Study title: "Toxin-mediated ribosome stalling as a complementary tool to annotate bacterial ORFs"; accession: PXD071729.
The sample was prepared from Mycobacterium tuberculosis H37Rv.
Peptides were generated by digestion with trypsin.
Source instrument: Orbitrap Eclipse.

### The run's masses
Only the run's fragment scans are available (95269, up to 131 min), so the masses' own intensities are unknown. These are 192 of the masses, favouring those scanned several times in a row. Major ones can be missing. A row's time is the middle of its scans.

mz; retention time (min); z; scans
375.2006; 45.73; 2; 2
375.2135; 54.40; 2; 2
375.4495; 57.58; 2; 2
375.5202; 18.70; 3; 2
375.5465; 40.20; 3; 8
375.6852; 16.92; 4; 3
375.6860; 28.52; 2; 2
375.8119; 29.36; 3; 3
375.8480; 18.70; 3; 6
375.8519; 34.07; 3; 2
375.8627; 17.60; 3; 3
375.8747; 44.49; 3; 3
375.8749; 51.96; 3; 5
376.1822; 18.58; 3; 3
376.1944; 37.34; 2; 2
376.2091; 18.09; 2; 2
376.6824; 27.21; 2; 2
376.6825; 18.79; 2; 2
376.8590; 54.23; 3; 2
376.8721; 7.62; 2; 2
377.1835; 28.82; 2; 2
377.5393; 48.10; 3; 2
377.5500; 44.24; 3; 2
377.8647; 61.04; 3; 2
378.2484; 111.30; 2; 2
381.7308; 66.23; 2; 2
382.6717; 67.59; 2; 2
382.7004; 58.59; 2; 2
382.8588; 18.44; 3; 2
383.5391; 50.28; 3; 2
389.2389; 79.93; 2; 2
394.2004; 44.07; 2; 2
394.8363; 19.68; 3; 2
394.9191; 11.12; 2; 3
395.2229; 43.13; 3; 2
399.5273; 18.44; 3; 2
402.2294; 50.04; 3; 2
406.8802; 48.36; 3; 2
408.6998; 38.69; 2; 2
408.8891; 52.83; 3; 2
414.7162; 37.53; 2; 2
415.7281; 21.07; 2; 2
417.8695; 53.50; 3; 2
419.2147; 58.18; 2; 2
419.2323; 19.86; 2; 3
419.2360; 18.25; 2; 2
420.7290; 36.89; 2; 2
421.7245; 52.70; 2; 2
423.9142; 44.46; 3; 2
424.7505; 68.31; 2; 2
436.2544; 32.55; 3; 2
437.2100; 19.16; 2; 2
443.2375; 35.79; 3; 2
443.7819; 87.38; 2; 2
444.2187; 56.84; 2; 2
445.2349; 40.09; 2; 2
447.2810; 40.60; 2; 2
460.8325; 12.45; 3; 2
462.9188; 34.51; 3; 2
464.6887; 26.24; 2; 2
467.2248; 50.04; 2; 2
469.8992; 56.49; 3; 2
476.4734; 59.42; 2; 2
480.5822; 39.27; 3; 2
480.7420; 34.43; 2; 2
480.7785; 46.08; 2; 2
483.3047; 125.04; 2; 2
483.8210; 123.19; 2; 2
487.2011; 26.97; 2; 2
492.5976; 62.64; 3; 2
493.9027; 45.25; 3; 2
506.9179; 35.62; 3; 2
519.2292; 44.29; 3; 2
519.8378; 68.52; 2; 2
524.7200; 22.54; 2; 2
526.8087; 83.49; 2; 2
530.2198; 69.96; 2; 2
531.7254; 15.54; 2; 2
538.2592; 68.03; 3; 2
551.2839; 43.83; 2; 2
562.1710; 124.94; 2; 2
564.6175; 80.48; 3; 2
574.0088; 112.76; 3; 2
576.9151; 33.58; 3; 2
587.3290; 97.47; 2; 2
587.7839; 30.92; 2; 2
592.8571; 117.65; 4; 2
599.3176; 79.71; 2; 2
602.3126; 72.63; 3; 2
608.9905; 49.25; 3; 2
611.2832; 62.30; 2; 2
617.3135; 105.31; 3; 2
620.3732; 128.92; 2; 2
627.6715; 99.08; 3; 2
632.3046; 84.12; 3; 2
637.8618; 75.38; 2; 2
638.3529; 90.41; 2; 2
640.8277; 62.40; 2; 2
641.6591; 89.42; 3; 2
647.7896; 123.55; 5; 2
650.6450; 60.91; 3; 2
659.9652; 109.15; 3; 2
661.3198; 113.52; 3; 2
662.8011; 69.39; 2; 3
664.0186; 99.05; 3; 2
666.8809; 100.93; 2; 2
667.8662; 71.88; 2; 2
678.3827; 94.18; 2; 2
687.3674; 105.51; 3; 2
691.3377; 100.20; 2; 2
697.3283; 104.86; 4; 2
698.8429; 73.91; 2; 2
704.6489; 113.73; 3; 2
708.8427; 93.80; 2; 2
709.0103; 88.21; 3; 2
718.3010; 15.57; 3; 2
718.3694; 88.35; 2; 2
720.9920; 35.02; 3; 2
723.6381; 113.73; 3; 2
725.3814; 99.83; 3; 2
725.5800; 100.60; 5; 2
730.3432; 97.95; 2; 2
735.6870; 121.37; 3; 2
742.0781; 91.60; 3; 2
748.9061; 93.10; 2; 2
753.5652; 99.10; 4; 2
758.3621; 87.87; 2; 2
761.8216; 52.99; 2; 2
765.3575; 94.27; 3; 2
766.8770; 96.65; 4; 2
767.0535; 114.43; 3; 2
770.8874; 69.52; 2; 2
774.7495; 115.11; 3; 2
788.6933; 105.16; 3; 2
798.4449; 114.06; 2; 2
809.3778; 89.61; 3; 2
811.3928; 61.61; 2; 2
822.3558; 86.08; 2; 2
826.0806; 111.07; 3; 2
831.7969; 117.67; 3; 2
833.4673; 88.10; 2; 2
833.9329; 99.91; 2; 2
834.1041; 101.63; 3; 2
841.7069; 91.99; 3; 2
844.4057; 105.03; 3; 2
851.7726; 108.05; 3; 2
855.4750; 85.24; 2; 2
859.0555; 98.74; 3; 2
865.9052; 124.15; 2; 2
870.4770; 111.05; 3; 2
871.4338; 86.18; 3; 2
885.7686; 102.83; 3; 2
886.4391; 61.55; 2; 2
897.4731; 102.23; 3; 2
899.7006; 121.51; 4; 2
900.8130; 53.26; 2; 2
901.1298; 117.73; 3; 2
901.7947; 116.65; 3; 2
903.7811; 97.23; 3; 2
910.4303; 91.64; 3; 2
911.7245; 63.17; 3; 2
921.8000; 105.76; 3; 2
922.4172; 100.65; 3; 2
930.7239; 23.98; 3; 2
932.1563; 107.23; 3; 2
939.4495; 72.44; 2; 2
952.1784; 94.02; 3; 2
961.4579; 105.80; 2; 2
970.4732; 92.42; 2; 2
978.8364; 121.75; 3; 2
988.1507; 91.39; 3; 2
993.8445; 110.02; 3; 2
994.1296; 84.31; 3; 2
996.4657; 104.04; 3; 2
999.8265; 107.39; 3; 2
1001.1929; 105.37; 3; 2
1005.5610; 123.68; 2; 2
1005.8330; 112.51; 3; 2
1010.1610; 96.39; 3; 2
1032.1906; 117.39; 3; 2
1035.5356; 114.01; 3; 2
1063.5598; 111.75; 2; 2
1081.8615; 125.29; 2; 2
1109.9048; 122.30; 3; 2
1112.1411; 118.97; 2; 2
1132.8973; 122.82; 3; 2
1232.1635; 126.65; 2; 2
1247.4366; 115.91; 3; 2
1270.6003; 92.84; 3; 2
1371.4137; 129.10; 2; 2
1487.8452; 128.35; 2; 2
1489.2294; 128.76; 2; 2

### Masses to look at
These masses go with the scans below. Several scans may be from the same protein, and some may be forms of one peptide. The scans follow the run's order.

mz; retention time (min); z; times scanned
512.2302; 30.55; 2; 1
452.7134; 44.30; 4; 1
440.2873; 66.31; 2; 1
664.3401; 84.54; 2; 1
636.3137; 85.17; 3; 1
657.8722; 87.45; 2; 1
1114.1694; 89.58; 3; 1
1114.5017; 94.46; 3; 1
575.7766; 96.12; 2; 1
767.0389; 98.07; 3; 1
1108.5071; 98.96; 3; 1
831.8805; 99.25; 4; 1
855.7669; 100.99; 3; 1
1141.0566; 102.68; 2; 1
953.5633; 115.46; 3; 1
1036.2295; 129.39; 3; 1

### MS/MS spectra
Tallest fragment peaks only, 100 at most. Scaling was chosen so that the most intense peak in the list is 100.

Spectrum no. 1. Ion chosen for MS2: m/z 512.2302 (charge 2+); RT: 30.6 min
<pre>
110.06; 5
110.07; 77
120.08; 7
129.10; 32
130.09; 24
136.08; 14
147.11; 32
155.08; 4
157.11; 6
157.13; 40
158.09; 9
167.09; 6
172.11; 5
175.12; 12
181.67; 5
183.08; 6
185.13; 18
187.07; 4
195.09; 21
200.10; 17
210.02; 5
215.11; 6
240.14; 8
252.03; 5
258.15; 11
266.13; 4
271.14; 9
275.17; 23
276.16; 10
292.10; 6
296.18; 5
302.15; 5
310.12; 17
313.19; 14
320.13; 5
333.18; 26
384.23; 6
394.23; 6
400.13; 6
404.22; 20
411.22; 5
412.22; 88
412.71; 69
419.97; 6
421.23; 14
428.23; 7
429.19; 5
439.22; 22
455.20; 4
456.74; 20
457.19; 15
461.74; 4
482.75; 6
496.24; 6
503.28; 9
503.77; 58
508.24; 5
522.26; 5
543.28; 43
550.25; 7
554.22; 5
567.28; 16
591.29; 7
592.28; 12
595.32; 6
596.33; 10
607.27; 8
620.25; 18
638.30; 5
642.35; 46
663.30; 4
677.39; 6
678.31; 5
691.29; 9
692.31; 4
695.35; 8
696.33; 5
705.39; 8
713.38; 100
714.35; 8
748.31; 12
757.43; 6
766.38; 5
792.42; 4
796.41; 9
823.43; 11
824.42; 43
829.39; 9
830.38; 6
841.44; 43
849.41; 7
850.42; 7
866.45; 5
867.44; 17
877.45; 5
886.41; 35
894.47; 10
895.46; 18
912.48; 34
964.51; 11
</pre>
Plausible peptides:
1) HGDFYAGEK (99%)
Source protein: Isocitrate dehydrogenase [NADP] 2 (icd-2, O53611)
Assignments: imm(H) (110.07) | y(8) (886.41) | y(1)-H2O (129.10) | y(1) (147.11) | y(3) (333.18) | y(1)-NH3 (130.09) | b(2) (195.09) | y(4) (404.22) | b(5) (620.25) | b(3) (310.12) | y(5) (567.28) | b(4) (457.19) | imm(Y) (136.08) | b(7) (748.31) | y(2)-H2O (258.15) | y(2) (276.16) | b(6) (691.29) | y(6) (714.35) | imm(F) (120.08) | b(3)-H2O (292.10) | a(2) (167.09) | internal-GDF (320.13) | y(6)-H2O (696.33) | a(6) (663.30)

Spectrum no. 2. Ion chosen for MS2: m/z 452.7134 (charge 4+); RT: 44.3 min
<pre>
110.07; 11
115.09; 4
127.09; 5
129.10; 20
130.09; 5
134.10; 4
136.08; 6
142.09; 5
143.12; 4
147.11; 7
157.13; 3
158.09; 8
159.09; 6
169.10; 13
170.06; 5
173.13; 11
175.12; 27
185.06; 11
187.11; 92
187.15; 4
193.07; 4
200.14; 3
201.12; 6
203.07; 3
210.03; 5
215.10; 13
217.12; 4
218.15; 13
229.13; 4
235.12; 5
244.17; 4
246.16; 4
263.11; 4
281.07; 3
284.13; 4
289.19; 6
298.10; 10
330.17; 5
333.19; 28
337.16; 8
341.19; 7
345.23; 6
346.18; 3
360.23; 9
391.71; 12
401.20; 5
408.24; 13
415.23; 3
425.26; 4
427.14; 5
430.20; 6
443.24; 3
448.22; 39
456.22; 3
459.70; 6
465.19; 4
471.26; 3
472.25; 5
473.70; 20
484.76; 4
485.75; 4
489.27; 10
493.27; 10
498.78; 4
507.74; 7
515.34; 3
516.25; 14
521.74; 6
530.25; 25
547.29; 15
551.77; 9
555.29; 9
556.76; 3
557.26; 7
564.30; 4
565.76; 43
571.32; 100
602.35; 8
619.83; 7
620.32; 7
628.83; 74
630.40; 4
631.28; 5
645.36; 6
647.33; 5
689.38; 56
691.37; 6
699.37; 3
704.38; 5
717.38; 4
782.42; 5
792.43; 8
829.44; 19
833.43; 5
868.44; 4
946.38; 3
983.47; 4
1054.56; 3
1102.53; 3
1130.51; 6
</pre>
Plausible peptides:
1) C(cam)HEHRPELAMVDSAR (99%)
Source protein: Isocitrate dehydrogenase [NADP] 2 (icd-2, O53611)
Assignments: b(9)++ (565.76) | y(4) (448.22) | y(3) (333.19) | y(1) (175.12) | b(8)++ (530.25) | b(7)++ (473.70) | y(5) (547.29) | imm(H) (110.07) | b(2) (298.10) | y(1)-NH3 (158.09) | b(9)-NH3++ (557.26) | b(9) (1130.51) | y(4)-H2O (430.20) | b(3) (427.14) | b(10)++ (631.28) | y(2) (246.16) | y(2)-NH3 (229.13) | b(7)-NH3++ (465.19) | b(9)-H2O++ (556.76) | a(9) (1102.53)
Likely co-fragmented peptide: DVSLEAAAK (2+), giving y(1) (147.11) | b(2) (215.10) | y(2) (218.15) | y(3) (289.19) | y(4) (360.23) | y(5) (489.27) | y(6) (602.35) | y(7) (689.38)

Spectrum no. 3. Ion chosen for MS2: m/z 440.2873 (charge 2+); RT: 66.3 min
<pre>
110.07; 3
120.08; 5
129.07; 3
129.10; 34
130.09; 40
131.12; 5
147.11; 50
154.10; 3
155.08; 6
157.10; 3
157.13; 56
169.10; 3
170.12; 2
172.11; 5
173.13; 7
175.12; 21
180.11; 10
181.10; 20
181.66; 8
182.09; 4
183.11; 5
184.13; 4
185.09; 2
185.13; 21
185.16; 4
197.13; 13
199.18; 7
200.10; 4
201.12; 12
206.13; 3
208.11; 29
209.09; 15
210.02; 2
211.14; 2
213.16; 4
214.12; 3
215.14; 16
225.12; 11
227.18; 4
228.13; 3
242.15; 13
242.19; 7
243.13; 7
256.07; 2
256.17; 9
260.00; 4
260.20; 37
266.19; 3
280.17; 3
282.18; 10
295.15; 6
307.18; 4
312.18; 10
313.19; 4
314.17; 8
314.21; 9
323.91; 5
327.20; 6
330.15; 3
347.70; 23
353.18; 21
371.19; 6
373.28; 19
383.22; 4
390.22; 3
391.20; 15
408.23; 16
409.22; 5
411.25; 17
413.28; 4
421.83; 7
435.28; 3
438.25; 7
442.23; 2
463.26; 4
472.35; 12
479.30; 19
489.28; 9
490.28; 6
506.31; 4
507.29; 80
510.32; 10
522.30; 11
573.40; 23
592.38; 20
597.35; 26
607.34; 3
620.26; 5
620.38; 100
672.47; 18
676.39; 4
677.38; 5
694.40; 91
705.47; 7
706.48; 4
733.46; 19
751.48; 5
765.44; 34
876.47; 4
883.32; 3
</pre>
Plausible peptides:
1) KVKTYLK (75%)
2) anything else (25%)
Source protein: Isocitrate dehydrogenase [NADP] 2 (icd-2, O53611), if the peptide is right
Assignments: b(5) (620.38) | y(1) (147.11) | y(1)-NH3 (130.09) | y(2) (260.20) | y(1)-H2O (129.10) | a(5) (592.38) | b(6) (733.46) | y(2)-H2O (242.19) | a(6) (705.47) | y(6) (751.48) | b(2)-NH3 (211.14)
Likely co-fragmented peptide: ALELQAPSVVHR (3+), giving y(1) (175.12) | b(2) (185.13) | y(2) (312.18) | b(3) (314.17) | y(3) (411.25) | y(4) (510.32) | y(5) (597.35) | y(6) (694.40) | y(7) (765.44)

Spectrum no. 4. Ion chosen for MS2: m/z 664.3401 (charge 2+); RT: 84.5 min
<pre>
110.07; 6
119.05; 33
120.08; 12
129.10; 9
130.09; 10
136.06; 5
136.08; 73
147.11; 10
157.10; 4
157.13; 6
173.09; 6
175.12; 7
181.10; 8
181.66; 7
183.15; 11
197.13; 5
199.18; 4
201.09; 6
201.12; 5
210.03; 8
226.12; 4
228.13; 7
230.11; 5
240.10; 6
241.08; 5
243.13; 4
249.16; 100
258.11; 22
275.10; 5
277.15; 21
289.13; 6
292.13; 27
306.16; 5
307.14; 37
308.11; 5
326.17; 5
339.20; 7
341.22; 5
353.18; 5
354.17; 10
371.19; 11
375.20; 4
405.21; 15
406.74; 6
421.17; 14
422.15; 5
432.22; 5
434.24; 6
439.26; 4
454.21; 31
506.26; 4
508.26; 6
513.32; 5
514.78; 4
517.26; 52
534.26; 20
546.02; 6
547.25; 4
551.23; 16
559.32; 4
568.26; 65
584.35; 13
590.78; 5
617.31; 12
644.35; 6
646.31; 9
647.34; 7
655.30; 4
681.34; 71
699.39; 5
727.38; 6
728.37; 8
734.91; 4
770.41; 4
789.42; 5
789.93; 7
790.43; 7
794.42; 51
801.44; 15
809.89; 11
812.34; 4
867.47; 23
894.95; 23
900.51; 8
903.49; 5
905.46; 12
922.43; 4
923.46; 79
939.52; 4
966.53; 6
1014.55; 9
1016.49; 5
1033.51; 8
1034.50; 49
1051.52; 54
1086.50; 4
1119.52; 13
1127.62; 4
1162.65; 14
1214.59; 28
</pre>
Plausible peptides:
1) IYQEIINFC(cam)K (99%)
Source protein: Isocitrate dehydrogenase [NADP] 2 (icd-2, O53611)
Assignments: a(2) (249.16) | y(7) (923.46) | imm(Y) (136.08) | y(5) (681.34) | y(4) (568.26) | y(8) (1051.52) | y(8)-H2O++ (517.26) | y(6) (794.42) | y(8)-NH3 (1034.50) | y(2) (307.14) | y(3) (454.21) | y(9) (1214.59) | internal-YQ (292.13) | internal-QE (258.11) | b(2) (277.15) | b(4) (534.26) | y(4)-NH3 (551.23) | b(3) (405.21) | internal-YQE (421.17) | imm(F) (120.08) | y(7)-H2O (905.46) | internal-QEI (371.19) | y(1) (147.11) | y(1)-NH3 (130.09) | y(1)-H2O (129.10) | y(8)-H2O (1033.51) | internal-IN (228.13) | b(5) (647.34) | y(2)-H2O (289.13) | internal-QE-H2O (240.10) | internal-QEI-H2O (353.18) | internal-FC(cam) (308.11) | internal-IIN (341.22) | internal-QE-CO (230.11) | internal-EI (243.13) | internal-INF (375.20) | a(4) (506.26)
Likely co-fragmented peptide: AELNVEIVAVDR (2+), giving y(1) (175.12) | b(2) (201.09) | y(5) (559.32) | y(7) (801.44) | b(9) (939.52) | y(9) (1014.55)

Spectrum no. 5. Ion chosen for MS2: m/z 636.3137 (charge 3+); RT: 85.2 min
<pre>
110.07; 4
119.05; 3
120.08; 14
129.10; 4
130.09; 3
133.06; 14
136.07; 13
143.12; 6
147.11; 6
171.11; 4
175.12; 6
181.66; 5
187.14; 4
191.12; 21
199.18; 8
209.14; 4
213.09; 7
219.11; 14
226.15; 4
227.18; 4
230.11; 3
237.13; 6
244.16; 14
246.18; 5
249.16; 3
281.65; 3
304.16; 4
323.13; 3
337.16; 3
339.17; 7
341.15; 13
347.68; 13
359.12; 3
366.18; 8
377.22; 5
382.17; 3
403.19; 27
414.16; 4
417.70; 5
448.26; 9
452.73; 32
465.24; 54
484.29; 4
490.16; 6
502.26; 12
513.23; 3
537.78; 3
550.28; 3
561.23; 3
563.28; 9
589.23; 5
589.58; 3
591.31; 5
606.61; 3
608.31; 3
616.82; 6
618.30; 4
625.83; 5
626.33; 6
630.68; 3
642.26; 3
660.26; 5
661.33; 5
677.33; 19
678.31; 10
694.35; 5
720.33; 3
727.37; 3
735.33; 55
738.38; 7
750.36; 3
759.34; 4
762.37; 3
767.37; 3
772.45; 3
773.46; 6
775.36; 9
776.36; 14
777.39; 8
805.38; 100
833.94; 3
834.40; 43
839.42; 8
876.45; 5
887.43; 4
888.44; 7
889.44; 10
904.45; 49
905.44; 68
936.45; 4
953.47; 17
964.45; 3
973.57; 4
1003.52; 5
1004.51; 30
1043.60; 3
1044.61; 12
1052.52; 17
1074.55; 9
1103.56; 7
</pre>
Plausible peptides:
1) ELQDKGYAVPDYPADPK via the M+1 peak (40%)
2) anything else (60%)
Source protein: Isocitrate dehydrogenase [NADP] 2 (icd-2, O53611), if the peptide is right
Assignments: y(7) (805.38) | b(8) (905.44) | b(7) (834.40) | b(9) (1004.51) | y(7)++ (403.19) | parent++ (953.47) | y(2) (244.16) | imm(Y) (136.07) | b(8)-H2O M+1 (888.44) | y(1) (147.11) | b(7)++ (417.70) | y(1)-H2O (129.10) | b(8)-H2O (887.43) | y(11)++ (618.30) | y(2)-H2O (226.15) | y(1)-NH3 (130.09)

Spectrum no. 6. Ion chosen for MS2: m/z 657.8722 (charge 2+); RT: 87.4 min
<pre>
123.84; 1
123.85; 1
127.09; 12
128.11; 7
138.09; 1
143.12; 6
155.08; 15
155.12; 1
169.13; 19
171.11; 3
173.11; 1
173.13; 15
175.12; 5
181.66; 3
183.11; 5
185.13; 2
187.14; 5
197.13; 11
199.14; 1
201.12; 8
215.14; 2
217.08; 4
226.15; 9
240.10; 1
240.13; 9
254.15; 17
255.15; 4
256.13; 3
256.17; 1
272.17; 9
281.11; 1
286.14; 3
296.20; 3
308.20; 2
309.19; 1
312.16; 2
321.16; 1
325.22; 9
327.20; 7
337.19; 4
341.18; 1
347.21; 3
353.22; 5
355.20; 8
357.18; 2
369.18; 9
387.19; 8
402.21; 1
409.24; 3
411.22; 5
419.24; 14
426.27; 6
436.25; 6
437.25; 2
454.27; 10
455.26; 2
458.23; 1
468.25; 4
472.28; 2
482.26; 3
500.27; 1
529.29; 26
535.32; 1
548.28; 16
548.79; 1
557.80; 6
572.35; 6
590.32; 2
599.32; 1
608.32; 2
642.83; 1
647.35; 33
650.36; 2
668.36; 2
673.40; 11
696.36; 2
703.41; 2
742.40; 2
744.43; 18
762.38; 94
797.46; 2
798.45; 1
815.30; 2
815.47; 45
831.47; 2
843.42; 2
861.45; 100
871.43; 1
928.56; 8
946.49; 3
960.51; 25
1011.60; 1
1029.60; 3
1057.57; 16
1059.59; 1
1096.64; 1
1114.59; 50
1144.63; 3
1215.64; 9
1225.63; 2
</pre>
Plausible peptides:
1) GLDTIAATGNILR (99%)
Source protein: Isocitrate dehydrogenase [NADP] 2 (icd-2, O53611)
Assignments: y(8) (815.47) | y(7) (744.43) | y(6) (673.40) | b(4)-H2O (369.18) | y(9) (928.56) | b(4) (387.19) | a(2) (143.12) | y(5) (572.35) | y(1) (175.12) | b(3) (286.14) | y(10) (1029.60) | b(2) (171.11) | b(5)-H2O (482.26) | y(11) (1144.63) | y(8)-H2O (797.46) | a(5) (472.28) | y(8)-NH3 (798.45) | y(10)-H2O (1011.60) | b(5) (500.27)
Likely co-fragmented peptide: VTGPVVDVEFPR (2+), giving b(2) (201.12) | y(2) (272.17) | b(4) (355.20) | y(3) (419.24) | b(5) (454.27) | y(4) (548.28) | y(5) (647.35) | b(7) (668.36) | y(6) (762.38) | y(7) (861.45) | y(8) (960.51) | y(9) (1057.57) | y(10) (1114.59) | y(11) (1215.64)

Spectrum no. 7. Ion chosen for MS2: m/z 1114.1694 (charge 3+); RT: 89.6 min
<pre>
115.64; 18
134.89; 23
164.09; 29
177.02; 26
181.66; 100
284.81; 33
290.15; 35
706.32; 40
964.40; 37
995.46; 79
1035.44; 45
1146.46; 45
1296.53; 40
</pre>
Plausible peptides:
1) TNGQFDPTTMGTVPNVGLM(ox)AQQAEEYGSHDK via the M+1 peak (55%)
2) anything else (45%)
Source protein: Isocitrate dehydrogenase [NADP] 2 (icd-2, O53611), if the peptide is right
Assignments: y(18)++ (995.46) | y(10)-NH3 (1146.46) | y(9) (1035.44) | y(6) (706.32) | y(8) (964.40)

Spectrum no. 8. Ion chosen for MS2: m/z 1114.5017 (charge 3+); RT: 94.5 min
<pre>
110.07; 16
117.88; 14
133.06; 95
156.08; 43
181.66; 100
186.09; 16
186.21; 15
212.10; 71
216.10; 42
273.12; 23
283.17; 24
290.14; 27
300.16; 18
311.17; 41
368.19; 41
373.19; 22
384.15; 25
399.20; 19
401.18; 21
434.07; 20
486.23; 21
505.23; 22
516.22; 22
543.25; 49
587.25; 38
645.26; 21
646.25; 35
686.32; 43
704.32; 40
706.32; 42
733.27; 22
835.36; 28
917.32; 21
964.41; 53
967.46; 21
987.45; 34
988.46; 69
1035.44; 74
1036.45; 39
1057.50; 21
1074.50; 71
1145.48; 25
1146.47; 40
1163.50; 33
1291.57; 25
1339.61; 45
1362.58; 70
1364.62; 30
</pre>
Plausible peptides:
1) TNGQFDPTTM(ox)GTVPNVGLMAQQAEEYGSHDK via the M+2 peak (85%)
2) anything else (15%)
Source protein: Isocitrate dehydrogenase [NADP] 2 (icd-2, O53611)
Assignments: y(9) (1035.44) | y(12) (1362.58) | y(8) (964.41) | y(5) (543.25) | y(6) (706.32) | b(2) (216.10) | internal-VPN (311.17) | internal-PNVG (368.19) | y(10)-NH3 (1146.47) | b(6)-NH3 (646.25) | y(18)++ (987.45) | y(10) (1163.50) | y(7) (835.36) | y(11) (1291.57) | y(10)-H2O (1145.48) | b(4)-NH3 (384.15) | b(3) (273.12) | internal-GLMA (373.19) | b(4) (401.18) | b(6)-H2O (645.26) | y(4) (486.23) | y(3) (399.20) | imm(H) (110.07)

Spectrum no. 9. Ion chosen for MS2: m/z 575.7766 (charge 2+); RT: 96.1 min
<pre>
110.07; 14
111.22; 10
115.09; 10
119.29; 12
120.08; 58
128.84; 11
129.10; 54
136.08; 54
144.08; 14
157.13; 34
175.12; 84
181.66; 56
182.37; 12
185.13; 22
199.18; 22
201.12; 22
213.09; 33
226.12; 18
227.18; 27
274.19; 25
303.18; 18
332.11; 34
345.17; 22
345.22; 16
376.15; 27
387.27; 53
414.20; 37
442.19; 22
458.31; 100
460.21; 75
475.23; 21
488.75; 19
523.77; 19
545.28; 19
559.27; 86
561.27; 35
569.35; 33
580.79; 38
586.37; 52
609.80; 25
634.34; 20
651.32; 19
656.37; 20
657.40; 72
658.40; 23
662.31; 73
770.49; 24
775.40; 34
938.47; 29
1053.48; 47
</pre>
Plausible peptides:
1) PDYLTEEQR (90%)
Source protein: Isocitrate dehydrogenase [NADP] 2 (icd-2, O53611)
Assignments: y(1) (175.12) | y(5) (662.31) | imm(Y) (136.08) | y(8) (1053.48) | y(4) (561.27) | y(6) (775.40) | b(2) (213.09) | y(7) (938.47) | b(3) (376.15) | y(2) (303.18)

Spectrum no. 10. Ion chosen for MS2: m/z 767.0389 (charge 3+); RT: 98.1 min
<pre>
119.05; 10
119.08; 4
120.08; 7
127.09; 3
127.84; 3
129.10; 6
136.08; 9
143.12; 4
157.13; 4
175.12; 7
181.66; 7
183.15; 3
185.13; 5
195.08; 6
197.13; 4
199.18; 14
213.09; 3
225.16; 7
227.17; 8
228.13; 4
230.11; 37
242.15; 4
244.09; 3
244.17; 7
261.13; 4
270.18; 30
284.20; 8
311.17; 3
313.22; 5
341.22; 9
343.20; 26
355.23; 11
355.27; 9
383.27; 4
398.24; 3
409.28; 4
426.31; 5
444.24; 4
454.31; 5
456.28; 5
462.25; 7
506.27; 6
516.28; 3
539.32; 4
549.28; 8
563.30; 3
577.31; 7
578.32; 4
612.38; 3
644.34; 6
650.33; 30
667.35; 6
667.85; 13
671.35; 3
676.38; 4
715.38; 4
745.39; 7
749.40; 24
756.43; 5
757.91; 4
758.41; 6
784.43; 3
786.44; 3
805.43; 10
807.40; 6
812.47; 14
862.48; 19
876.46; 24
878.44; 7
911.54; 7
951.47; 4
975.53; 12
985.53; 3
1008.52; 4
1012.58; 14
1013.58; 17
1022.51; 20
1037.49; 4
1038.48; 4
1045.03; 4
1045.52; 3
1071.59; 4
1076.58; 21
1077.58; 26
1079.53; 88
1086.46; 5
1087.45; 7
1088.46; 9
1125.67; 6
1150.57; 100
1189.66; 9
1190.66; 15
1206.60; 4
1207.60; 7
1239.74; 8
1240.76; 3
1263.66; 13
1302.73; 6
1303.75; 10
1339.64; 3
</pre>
Plausible peptides:
1) M(ox)LSVVPLMAGGGMYETGAGGSAPK via the M+2 peak (20%)
2) MLSVVPLM(ox)AGGGMYETGAGGSAPK via the M+2 peak (5%)
3) MLSVVPLMAGGGM(ox)YETGAGGSAPK via the M+2 peak (5%)
4) anything else (70%)
Source protein: Isocitrate dehydrogenase [NADP] 2 (icd-2, O53611), if the peptide is right
Assignments for the first candidate: imm(Y) (136.08) | y(9) (745.39) | y(2) (244.17) | y(8) (644.34) | y(1)-H2O (129.10) | b(7) (756.43) | b(2)-CH4SO (197.13) | y(11) (1037.49) | b(2) (261.13) | y(6) (516.28)

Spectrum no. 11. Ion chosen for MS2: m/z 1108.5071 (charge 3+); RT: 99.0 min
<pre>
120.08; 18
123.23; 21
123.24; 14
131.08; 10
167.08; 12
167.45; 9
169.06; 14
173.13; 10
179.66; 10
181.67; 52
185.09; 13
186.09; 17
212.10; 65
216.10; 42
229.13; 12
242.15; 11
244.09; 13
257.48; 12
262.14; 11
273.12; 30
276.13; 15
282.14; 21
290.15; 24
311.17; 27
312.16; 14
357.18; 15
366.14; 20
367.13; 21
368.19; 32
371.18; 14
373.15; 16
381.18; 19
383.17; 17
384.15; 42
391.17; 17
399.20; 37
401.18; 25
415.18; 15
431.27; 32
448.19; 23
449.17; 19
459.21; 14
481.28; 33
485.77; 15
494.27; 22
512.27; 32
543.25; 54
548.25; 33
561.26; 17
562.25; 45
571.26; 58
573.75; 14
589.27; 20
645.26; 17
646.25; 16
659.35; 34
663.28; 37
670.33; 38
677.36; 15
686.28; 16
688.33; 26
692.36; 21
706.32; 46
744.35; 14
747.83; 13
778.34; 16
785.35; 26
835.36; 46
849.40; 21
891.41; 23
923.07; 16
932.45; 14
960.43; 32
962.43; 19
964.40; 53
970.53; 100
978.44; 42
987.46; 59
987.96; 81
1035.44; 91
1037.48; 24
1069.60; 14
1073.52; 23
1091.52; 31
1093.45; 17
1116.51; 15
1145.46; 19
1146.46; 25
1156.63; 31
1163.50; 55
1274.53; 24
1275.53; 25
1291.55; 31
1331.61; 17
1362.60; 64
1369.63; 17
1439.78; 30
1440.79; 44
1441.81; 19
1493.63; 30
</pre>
Plausible peptides:
1) TNGQFDPTTMGTVPNVGLMAQQAEEYGSHDK (99%)
Source protein: Isocitrate dehydrogenase [NADP] 2 (icd-2, O53611)
Assignments: y(9) (1035.44) | y(18)++ M+1 (987.96) | y(12) (1362.60) | y(18)++ (987.46) | y(10) (1163.50) | y(5) (543.25) | y(8) (964.40) | y(6) (706.32) | y(7) (835.36) | b(2) (216.10) | b(4)-NH3 (384.15) | y(18)-H2O++ (978.44) | b(6) (663.28) | y(3) (399.20) | b(5) (548.25) | internal-PNVGL (481.28) | internal-PNVG (368.19) | y(11) (1291.55) | y(13) (1493.63) | b(3) (273.12) | internal-VPN (311.17) | y(11)-NH3 M+1 (1275.53) | y(10)-NH3 (1146.46) | b(4) (401.18) | y(11)-NH3 (1274.53) | internal-GQFD (448.19) | y(3)-H2O (381.18) | b(9) (962.43) | imm(F) (120.08) | b(4)-H2O (383.17) | internal-TTMG (391.17) | b(6)-H2O (645.26) | b(6)-NH3 (646.25) | internal-DPTT (415.18) | y(2) (262.14)

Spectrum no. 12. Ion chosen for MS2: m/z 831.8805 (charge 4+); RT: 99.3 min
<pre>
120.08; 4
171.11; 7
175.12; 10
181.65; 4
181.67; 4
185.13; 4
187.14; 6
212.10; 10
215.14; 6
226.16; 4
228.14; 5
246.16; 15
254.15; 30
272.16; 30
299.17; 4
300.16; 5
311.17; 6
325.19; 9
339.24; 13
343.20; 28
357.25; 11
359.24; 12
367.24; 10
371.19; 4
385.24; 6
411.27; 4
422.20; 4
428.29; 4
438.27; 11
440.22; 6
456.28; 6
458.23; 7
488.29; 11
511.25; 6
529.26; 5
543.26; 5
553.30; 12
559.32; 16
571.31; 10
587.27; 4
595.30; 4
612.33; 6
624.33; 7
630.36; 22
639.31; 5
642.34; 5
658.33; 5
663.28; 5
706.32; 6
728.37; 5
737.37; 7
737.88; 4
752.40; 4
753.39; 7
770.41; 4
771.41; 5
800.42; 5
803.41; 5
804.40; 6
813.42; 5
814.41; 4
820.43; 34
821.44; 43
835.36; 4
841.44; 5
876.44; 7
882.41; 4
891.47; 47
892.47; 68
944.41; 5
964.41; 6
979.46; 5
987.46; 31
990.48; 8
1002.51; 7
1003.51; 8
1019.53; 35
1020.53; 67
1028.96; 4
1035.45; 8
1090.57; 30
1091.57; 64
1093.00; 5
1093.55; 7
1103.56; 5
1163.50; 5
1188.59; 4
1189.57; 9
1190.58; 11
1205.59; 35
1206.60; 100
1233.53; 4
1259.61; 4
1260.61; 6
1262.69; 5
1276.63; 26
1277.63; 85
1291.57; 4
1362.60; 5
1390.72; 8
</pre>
Plausible peptides:
1) TNGQFDPTTMGTVPNVGLMAQQAEEYGSHDK via the M+1 peak (90%)
Source protein: Isocitrate dehydrogenase [NADP] 2 (icd-2, O53611)
Assignments: y(18)++ (987.46) | y(9) (1035.45) | y(6) (706.32) | y(8) (964.41) | b(6) (663.28) | b(9)-H2O (944.41) | y(12) (1362.60) | y(5) (543.26) | y(10) (1163.50) | y(11) (1291.57) | b(12)-H2O (1233.53) | imm(F) (120.08) | y(7) (835.36)

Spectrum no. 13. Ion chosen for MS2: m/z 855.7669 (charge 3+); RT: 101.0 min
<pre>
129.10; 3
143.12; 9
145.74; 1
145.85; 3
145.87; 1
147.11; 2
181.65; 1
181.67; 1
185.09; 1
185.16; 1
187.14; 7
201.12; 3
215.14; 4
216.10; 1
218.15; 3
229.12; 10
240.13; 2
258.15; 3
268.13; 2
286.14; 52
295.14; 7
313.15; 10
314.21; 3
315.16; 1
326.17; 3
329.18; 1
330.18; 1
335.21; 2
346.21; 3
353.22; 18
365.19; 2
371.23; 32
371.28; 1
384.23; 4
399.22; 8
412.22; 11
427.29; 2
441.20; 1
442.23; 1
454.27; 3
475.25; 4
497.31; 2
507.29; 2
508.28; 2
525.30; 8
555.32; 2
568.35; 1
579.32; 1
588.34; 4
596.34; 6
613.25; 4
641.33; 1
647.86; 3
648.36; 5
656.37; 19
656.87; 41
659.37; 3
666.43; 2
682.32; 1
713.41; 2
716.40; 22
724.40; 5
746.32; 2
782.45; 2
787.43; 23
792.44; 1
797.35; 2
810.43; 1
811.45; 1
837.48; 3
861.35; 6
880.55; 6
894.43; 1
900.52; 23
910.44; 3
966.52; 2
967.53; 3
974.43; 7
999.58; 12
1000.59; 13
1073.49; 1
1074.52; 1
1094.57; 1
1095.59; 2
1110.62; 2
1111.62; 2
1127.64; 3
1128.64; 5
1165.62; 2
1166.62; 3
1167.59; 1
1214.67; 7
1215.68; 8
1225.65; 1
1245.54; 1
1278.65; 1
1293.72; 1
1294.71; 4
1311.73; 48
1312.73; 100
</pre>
Plausible peptides:
1) TIVLKPEVPLDDGDVIDSM(ox)FMSK (80%)
2) TIVLKPEVPLDDGDVIDSMFM(ox)SK (5%)
Source protein: Isocitrate dehydrogenase [NADP] 2 (icd-2, O53611)
Assignments for the first candidate: b(15)-H2O++ (787.43) | a(2) (187.14) | y(8) (974.43) | y(7) (861.35) | b(8) (880.55) | b(2) (215.14) | b(3) (314.21) | y(8)-CH4SO (910.44) | y(1)-H2O (129.10) | y(6) (746.32) | y(7)-CH4SO (797.35) | y(1) (147.11) | y(3) (365.19) | b(4) (427.29) | y(6)-CH4SO (682.32) | y(11) (1245.54)

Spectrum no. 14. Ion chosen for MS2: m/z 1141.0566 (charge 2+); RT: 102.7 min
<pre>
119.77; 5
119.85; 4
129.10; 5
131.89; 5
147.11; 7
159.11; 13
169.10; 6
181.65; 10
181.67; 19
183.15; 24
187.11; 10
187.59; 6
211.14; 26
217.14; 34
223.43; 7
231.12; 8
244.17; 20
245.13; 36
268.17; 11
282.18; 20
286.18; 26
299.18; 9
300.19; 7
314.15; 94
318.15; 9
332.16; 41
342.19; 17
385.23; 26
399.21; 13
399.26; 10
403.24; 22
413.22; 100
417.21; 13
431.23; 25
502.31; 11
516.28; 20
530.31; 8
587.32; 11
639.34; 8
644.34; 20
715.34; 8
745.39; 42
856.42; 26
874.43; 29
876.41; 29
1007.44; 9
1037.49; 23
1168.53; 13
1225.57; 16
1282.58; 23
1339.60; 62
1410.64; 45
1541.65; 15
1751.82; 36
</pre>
Plausible peptides:
1) MLSVVPLMAGGGMYETGAGGSAPK (99%)
Source protein: Isocitrate dehydrogenase [NADP] 2 (icd-2, O53611)
Assignments: b(4)-H2O (413.22) | b(3)-H2O (314.15) | y(15) (1339.60) | y(16) (1410.64) | y(9) (745.39) | b(3) (332.16) | b(2) (245.13) | y(19) (1751.82) | a(2) (217.14) | y(10) (874.43) | y(19)++ (876.41) | y(10)-H2O (856.42) | internal-SVV (286.18) | internal-PL (211.14) | b(4) (431.23) | internal-PL-CO (183.15) | y(11) (1037.49) | y(14) (1282.58) | a(4) (403.24) | y(6) (516.28) | internal-LSV-H2O (282.18) | y(2) (244.17) | y(8) (644.34) | internal-PLM (342.19) | y(12) (1168.53) | internal-SV-CO (159.11) | y(7) (587.32) | internal-SVV-H2O (268.17) | internal-SV (187.11) | internal-LSVV (399.26) | y(1) (147.11) | internal-LSV (300.19) | internal-AP (169.10) | y(1)-H2O (129.10)

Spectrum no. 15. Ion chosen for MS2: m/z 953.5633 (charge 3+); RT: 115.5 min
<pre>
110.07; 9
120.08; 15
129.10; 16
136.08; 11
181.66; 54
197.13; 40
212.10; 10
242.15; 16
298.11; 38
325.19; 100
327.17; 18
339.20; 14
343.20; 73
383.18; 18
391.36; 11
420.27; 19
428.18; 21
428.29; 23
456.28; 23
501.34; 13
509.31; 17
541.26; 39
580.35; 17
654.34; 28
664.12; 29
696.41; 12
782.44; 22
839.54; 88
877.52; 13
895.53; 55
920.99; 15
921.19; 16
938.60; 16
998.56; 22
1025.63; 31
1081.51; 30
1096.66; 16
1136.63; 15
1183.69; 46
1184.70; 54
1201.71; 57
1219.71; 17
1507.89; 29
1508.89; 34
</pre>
Plausible peptides:
1) LTQLPDTNIIKLPNISASVPQLVAAIK via the M+1 peak (90%)
Source protein: Isocitrate dehydrogenase [NADP] 2 (icd-2, O53611)
Assignments: b(3)-H2O (325.19) | y(8) (839.54) | b(3) (343.20) | y(23)++ (1201.71) | y(12) M+1 (1184.70) | y(12) (1183.69) | b(2)-H2O (197.13) | internal-PDTNI (541.26) | y(15) M+1 (1508.89) | y(10) (1025.63) | y(15) (1507.89) | internal-PDTNII (654.34) | b(4) (456.28) | a(4) (428.29) | internal-PDTN (428.18) | y(8)++ (420.27) | internal-PQLVAA (580.35) | b(11)-H2O (1219.71) | internal-PQLVA (509.31) | internal-QL (242.15) | y(9) (938.60) | y(1)-H2O (129.10) | internal-QLP (339.20) | y(5) (501.34) | internal-PN (212.10)

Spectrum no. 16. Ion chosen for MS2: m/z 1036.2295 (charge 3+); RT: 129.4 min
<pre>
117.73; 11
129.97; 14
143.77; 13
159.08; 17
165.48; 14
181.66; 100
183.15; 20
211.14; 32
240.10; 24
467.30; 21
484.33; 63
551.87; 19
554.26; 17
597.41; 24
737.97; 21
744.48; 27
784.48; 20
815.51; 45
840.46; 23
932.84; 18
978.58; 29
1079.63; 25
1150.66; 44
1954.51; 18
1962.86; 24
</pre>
Plausible peptides:
1) SAEQPTIIYTLTDEAPLLATYAFLPIVR (90%)
Source protein: Isocitrate dehydrogenase [NADP] 2 (icd-2, O53611)
Assignments: y(4) (484.33) | y(7) (815.51) | y(10) (1150.66) | internal-PL (211.14) | y(8) (978.58) | y(6) (744.48) | y(9) (1079.63) | y(5) (597.41) | b(8) (840.46) | y(4)-NH3 (467.30) | internal-PL-CO (183.15) | b(2) (159.08)

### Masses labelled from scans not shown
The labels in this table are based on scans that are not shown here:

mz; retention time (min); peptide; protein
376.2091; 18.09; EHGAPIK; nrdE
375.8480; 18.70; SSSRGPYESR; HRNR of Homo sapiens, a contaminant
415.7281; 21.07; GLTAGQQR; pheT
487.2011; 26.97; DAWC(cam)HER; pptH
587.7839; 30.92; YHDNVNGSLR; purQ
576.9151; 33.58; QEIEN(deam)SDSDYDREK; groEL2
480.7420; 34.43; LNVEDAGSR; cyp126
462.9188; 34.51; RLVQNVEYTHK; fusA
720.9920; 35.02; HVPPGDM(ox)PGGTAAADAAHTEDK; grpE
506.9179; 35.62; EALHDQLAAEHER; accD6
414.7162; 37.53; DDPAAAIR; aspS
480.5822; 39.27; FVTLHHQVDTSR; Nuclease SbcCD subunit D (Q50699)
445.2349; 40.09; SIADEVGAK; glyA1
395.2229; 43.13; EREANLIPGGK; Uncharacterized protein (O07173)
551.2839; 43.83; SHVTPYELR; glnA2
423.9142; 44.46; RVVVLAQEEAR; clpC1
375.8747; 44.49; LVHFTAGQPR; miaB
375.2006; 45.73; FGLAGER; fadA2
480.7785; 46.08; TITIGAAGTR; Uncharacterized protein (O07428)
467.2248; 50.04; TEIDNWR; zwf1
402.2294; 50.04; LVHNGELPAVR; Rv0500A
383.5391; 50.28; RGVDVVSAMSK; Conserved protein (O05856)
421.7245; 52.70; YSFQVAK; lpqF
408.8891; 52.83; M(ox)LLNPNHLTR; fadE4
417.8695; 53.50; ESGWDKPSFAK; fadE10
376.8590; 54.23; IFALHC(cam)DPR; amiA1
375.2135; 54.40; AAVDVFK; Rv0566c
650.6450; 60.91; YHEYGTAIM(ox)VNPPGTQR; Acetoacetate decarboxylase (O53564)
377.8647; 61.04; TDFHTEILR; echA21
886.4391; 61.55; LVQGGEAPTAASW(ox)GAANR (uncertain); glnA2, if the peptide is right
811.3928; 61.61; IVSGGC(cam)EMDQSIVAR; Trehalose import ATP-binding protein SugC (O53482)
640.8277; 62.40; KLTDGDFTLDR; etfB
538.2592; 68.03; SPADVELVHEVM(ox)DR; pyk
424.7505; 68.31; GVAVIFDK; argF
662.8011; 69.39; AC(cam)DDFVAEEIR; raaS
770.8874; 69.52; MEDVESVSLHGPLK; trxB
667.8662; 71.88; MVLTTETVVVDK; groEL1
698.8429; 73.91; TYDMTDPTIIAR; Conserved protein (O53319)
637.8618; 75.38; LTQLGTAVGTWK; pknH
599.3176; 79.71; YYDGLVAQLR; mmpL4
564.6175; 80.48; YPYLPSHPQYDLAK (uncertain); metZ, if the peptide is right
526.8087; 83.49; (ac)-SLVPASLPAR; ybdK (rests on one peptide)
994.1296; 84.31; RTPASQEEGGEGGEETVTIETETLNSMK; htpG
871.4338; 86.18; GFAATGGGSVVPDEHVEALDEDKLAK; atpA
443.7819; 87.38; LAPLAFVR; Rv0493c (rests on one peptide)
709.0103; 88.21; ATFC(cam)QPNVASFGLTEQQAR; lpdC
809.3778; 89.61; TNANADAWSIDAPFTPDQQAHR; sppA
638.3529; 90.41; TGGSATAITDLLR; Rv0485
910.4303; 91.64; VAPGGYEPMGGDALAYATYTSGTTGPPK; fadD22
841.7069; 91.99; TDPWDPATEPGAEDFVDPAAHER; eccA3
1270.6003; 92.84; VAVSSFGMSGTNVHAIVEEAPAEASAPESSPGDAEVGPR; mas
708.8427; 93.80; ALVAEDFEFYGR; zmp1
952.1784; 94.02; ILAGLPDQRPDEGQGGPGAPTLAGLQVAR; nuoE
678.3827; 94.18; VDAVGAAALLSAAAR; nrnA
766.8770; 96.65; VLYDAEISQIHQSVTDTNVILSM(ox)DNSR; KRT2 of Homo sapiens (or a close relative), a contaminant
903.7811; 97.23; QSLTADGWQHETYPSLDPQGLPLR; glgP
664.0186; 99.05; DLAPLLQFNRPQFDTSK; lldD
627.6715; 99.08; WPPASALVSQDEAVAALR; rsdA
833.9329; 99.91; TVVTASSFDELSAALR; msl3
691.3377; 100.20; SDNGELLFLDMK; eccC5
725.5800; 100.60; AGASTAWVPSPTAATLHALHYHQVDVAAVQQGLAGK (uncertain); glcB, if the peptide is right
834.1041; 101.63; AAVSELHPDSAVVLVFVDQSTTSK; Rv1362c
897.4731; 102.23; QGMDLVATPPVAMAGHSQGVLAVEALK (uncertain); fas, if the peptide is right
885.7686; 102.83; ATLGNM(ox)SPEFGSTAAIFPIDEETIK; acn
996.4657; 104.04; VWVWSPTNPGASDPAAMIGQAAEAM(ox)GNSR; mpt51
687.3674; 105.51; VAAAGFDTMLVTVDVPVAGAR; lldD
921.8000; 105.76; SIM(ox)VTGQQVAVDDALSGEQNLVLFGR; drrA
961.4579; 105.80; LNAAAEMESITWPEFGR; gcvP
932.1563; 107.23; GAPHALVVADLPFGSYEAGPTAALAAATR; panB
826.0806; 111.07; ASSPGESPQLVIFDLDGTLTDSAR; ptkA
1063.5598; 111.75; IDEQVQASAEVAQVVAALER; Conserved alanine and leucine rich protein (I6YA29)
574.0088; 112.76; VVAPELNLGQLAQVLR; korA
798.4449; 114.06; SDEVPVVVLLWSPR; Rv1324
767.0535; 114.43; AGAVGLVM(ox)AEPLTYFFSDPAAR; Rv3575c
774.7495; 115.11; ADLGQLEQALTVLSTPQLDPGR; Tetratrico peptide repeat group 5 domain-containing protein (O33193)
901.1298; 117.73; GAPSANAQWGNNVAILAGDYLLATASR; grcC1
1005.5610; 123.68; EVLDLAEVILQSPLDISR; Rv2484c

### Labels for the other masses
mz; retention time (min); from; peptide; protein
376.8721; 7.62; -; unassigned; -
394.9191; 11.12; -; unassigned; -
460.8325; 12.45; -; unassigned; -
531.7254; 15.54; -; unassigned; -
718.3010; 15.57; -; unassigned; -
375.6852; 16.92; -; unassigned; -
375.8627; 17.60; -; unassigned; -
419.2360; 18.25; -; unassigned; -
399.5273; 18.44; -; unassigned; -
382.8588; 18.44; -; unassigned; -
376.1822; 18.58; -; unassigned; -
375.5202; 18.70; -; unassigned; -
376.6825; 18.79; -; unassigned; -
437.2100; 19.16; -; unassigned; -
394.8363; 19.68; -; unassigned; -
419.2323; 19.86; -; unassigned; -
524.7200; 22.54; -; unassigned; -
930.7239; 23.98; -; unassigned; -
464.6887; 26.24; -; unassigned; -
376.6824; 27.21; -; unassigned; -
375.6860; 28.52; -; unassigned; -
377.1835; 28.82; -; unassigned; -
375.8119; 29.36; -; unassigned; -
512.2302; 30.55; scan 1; HGDFYAGEK; icd-2
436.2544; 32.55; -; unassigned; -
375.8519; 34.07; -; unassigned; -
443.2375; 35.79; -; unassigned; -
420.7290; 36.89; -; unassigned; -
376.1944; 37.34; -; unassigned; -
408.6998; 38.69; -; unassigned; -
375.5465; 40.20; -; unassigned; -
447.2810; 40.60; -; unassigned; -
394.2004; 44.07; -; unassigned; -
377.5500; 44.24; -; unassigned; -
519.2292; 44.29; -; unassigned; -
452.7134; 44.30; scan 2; C(cam)HEHRPELAMVDSAR; icd-2
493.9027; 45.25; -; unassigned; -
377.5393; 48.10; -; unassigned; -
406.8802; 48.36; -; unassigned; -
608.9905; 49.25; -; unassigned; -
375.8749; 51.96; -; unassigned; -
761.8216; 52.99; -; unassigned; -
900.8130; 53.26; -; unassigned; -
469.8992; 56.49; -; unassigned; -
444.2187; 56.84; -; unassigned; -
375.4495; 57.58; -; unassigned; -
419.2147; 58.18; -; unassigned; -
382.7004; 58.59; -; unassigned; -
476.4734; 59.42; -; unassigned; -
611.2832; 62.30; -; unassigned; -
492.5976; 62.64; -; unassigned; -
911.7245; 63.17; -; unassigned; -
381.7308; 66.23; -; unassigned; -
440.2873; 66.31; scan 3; KVKTYLK (uncertain); icd-2, if the peptide is right
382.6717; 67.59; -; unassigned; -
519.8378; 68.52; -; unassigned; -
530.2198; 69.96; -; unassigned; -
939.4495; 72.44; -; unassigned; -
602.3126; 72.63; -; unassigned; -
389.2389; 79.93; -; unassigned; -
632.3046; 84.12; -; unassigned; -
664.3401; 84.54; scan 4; IYQEIINFC(cam)K; icd-2
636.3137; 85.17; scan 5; ELQDKGYAVPDYPADPK via the M+1 peak (only a guess); icd-2, if the peptide is right
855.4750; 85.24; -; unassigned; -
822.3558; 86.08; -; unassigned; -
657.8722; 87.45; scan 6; GLDTIAATGNILR; icd-2
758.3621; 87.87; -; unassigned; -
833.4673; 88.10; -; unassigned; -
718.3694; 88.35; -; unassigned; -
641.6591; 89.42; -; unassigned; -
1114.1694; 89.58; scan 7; TNGQFDPTTMGTVPNVGLM(ox)AQQAEEYGSHDK via the M+1 peak (uncertain); icd-2, if the peptide is right
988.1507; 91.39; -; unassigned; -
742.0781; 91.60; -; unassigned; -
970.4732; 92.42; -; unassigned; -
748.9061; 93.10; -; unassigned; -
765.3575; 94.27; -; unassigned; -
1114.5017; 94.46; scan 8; TNGQFDPTTM(ox)GTVPNVGLMAQQAEEYGSHDK via the M+2 peak; icd-2
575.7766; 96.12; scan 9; PDYLTEEQR; icd-2
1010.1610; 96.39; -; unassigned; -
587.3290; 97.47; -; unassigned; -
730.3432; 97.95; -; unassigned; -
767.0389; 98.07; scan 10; M(ox)LSVVPLMAGGGMYETGAGGSAPK via the M+2 peak (only a guess); icd-2, if the peptide is right
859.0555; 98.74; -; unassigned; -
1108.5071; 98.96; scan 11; TNGQFDPTTMGTVPNVGLMAQQAEEYGSHDK; icd-2
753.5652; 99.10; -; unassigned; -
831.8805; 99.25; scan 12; TNGQFDPTTMGTVPNVGLMAQQAEEYGSHDK via the M+1 peak; icd-2
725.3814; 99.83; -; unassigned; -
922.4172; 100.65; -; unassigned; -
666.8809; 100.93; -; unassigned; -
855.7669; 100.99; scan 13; TIVLKPEVPLDDGDVIDSM(ox)FMSK (site uncertain); icd-2
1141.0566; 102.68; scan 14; MLSVVPLMAGGGMYETGAGGSAPK; icd-2
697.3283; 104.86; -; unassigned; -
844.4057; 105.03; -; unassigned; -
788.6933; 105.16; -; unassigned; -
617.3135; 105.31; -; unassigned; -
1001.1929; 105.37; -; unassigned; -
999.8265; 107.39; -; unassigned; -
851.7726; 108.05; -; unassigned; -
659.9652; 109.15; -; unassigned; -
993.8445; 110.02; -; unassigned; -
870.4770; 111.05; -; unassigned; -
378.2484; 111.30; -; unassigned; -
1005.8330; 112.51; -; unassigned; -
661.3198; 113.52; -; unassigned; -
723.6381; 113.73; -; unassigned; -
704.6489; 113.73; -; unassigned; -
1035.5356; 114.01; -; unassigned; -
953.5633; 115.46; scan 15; LTQLPDTNIIKLPNISASVPQLVAAIK via the M+1 peak; icd-2
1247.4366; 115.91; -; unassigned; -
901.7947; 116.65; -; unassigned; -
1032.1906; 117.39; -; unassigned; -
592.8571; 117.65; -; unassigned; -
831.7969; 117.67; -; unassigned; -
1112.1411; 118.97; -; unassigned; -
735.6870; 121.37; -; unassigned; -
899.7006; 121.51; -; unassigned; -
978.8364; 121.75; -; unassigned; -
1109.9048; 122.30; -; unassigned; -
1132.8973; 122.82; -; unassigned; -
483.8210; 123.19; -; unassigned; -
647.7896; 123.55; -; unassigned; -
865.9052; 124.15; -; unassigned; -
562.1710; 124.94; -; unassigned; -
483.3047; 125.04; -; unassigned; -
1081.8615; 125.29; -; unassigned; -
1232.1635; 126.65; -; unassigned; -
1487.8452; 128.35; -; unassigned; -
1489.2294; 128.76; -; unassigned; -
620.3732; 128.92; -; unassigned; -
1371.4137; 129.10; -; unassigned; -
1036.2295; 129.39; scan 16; SAEQPTIIYTLTDEAPLLATYAFLPIVR; icd-2

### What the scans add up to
- Scans 1, 2, 4, 6, 8, 9, 11, 12, 13, 14, 15 and 16: 10 peptides of Isocitrate dehydrogenase [NADP] 2 (icd-2, O53611). These scans cover residues 2-29, 55-63, 74-100, 180-188, 209-231, 324-338, 387-427, 538-550 and 568-591 of its 745 residues. Scans 3, 5, 7 and 10 may belong here too.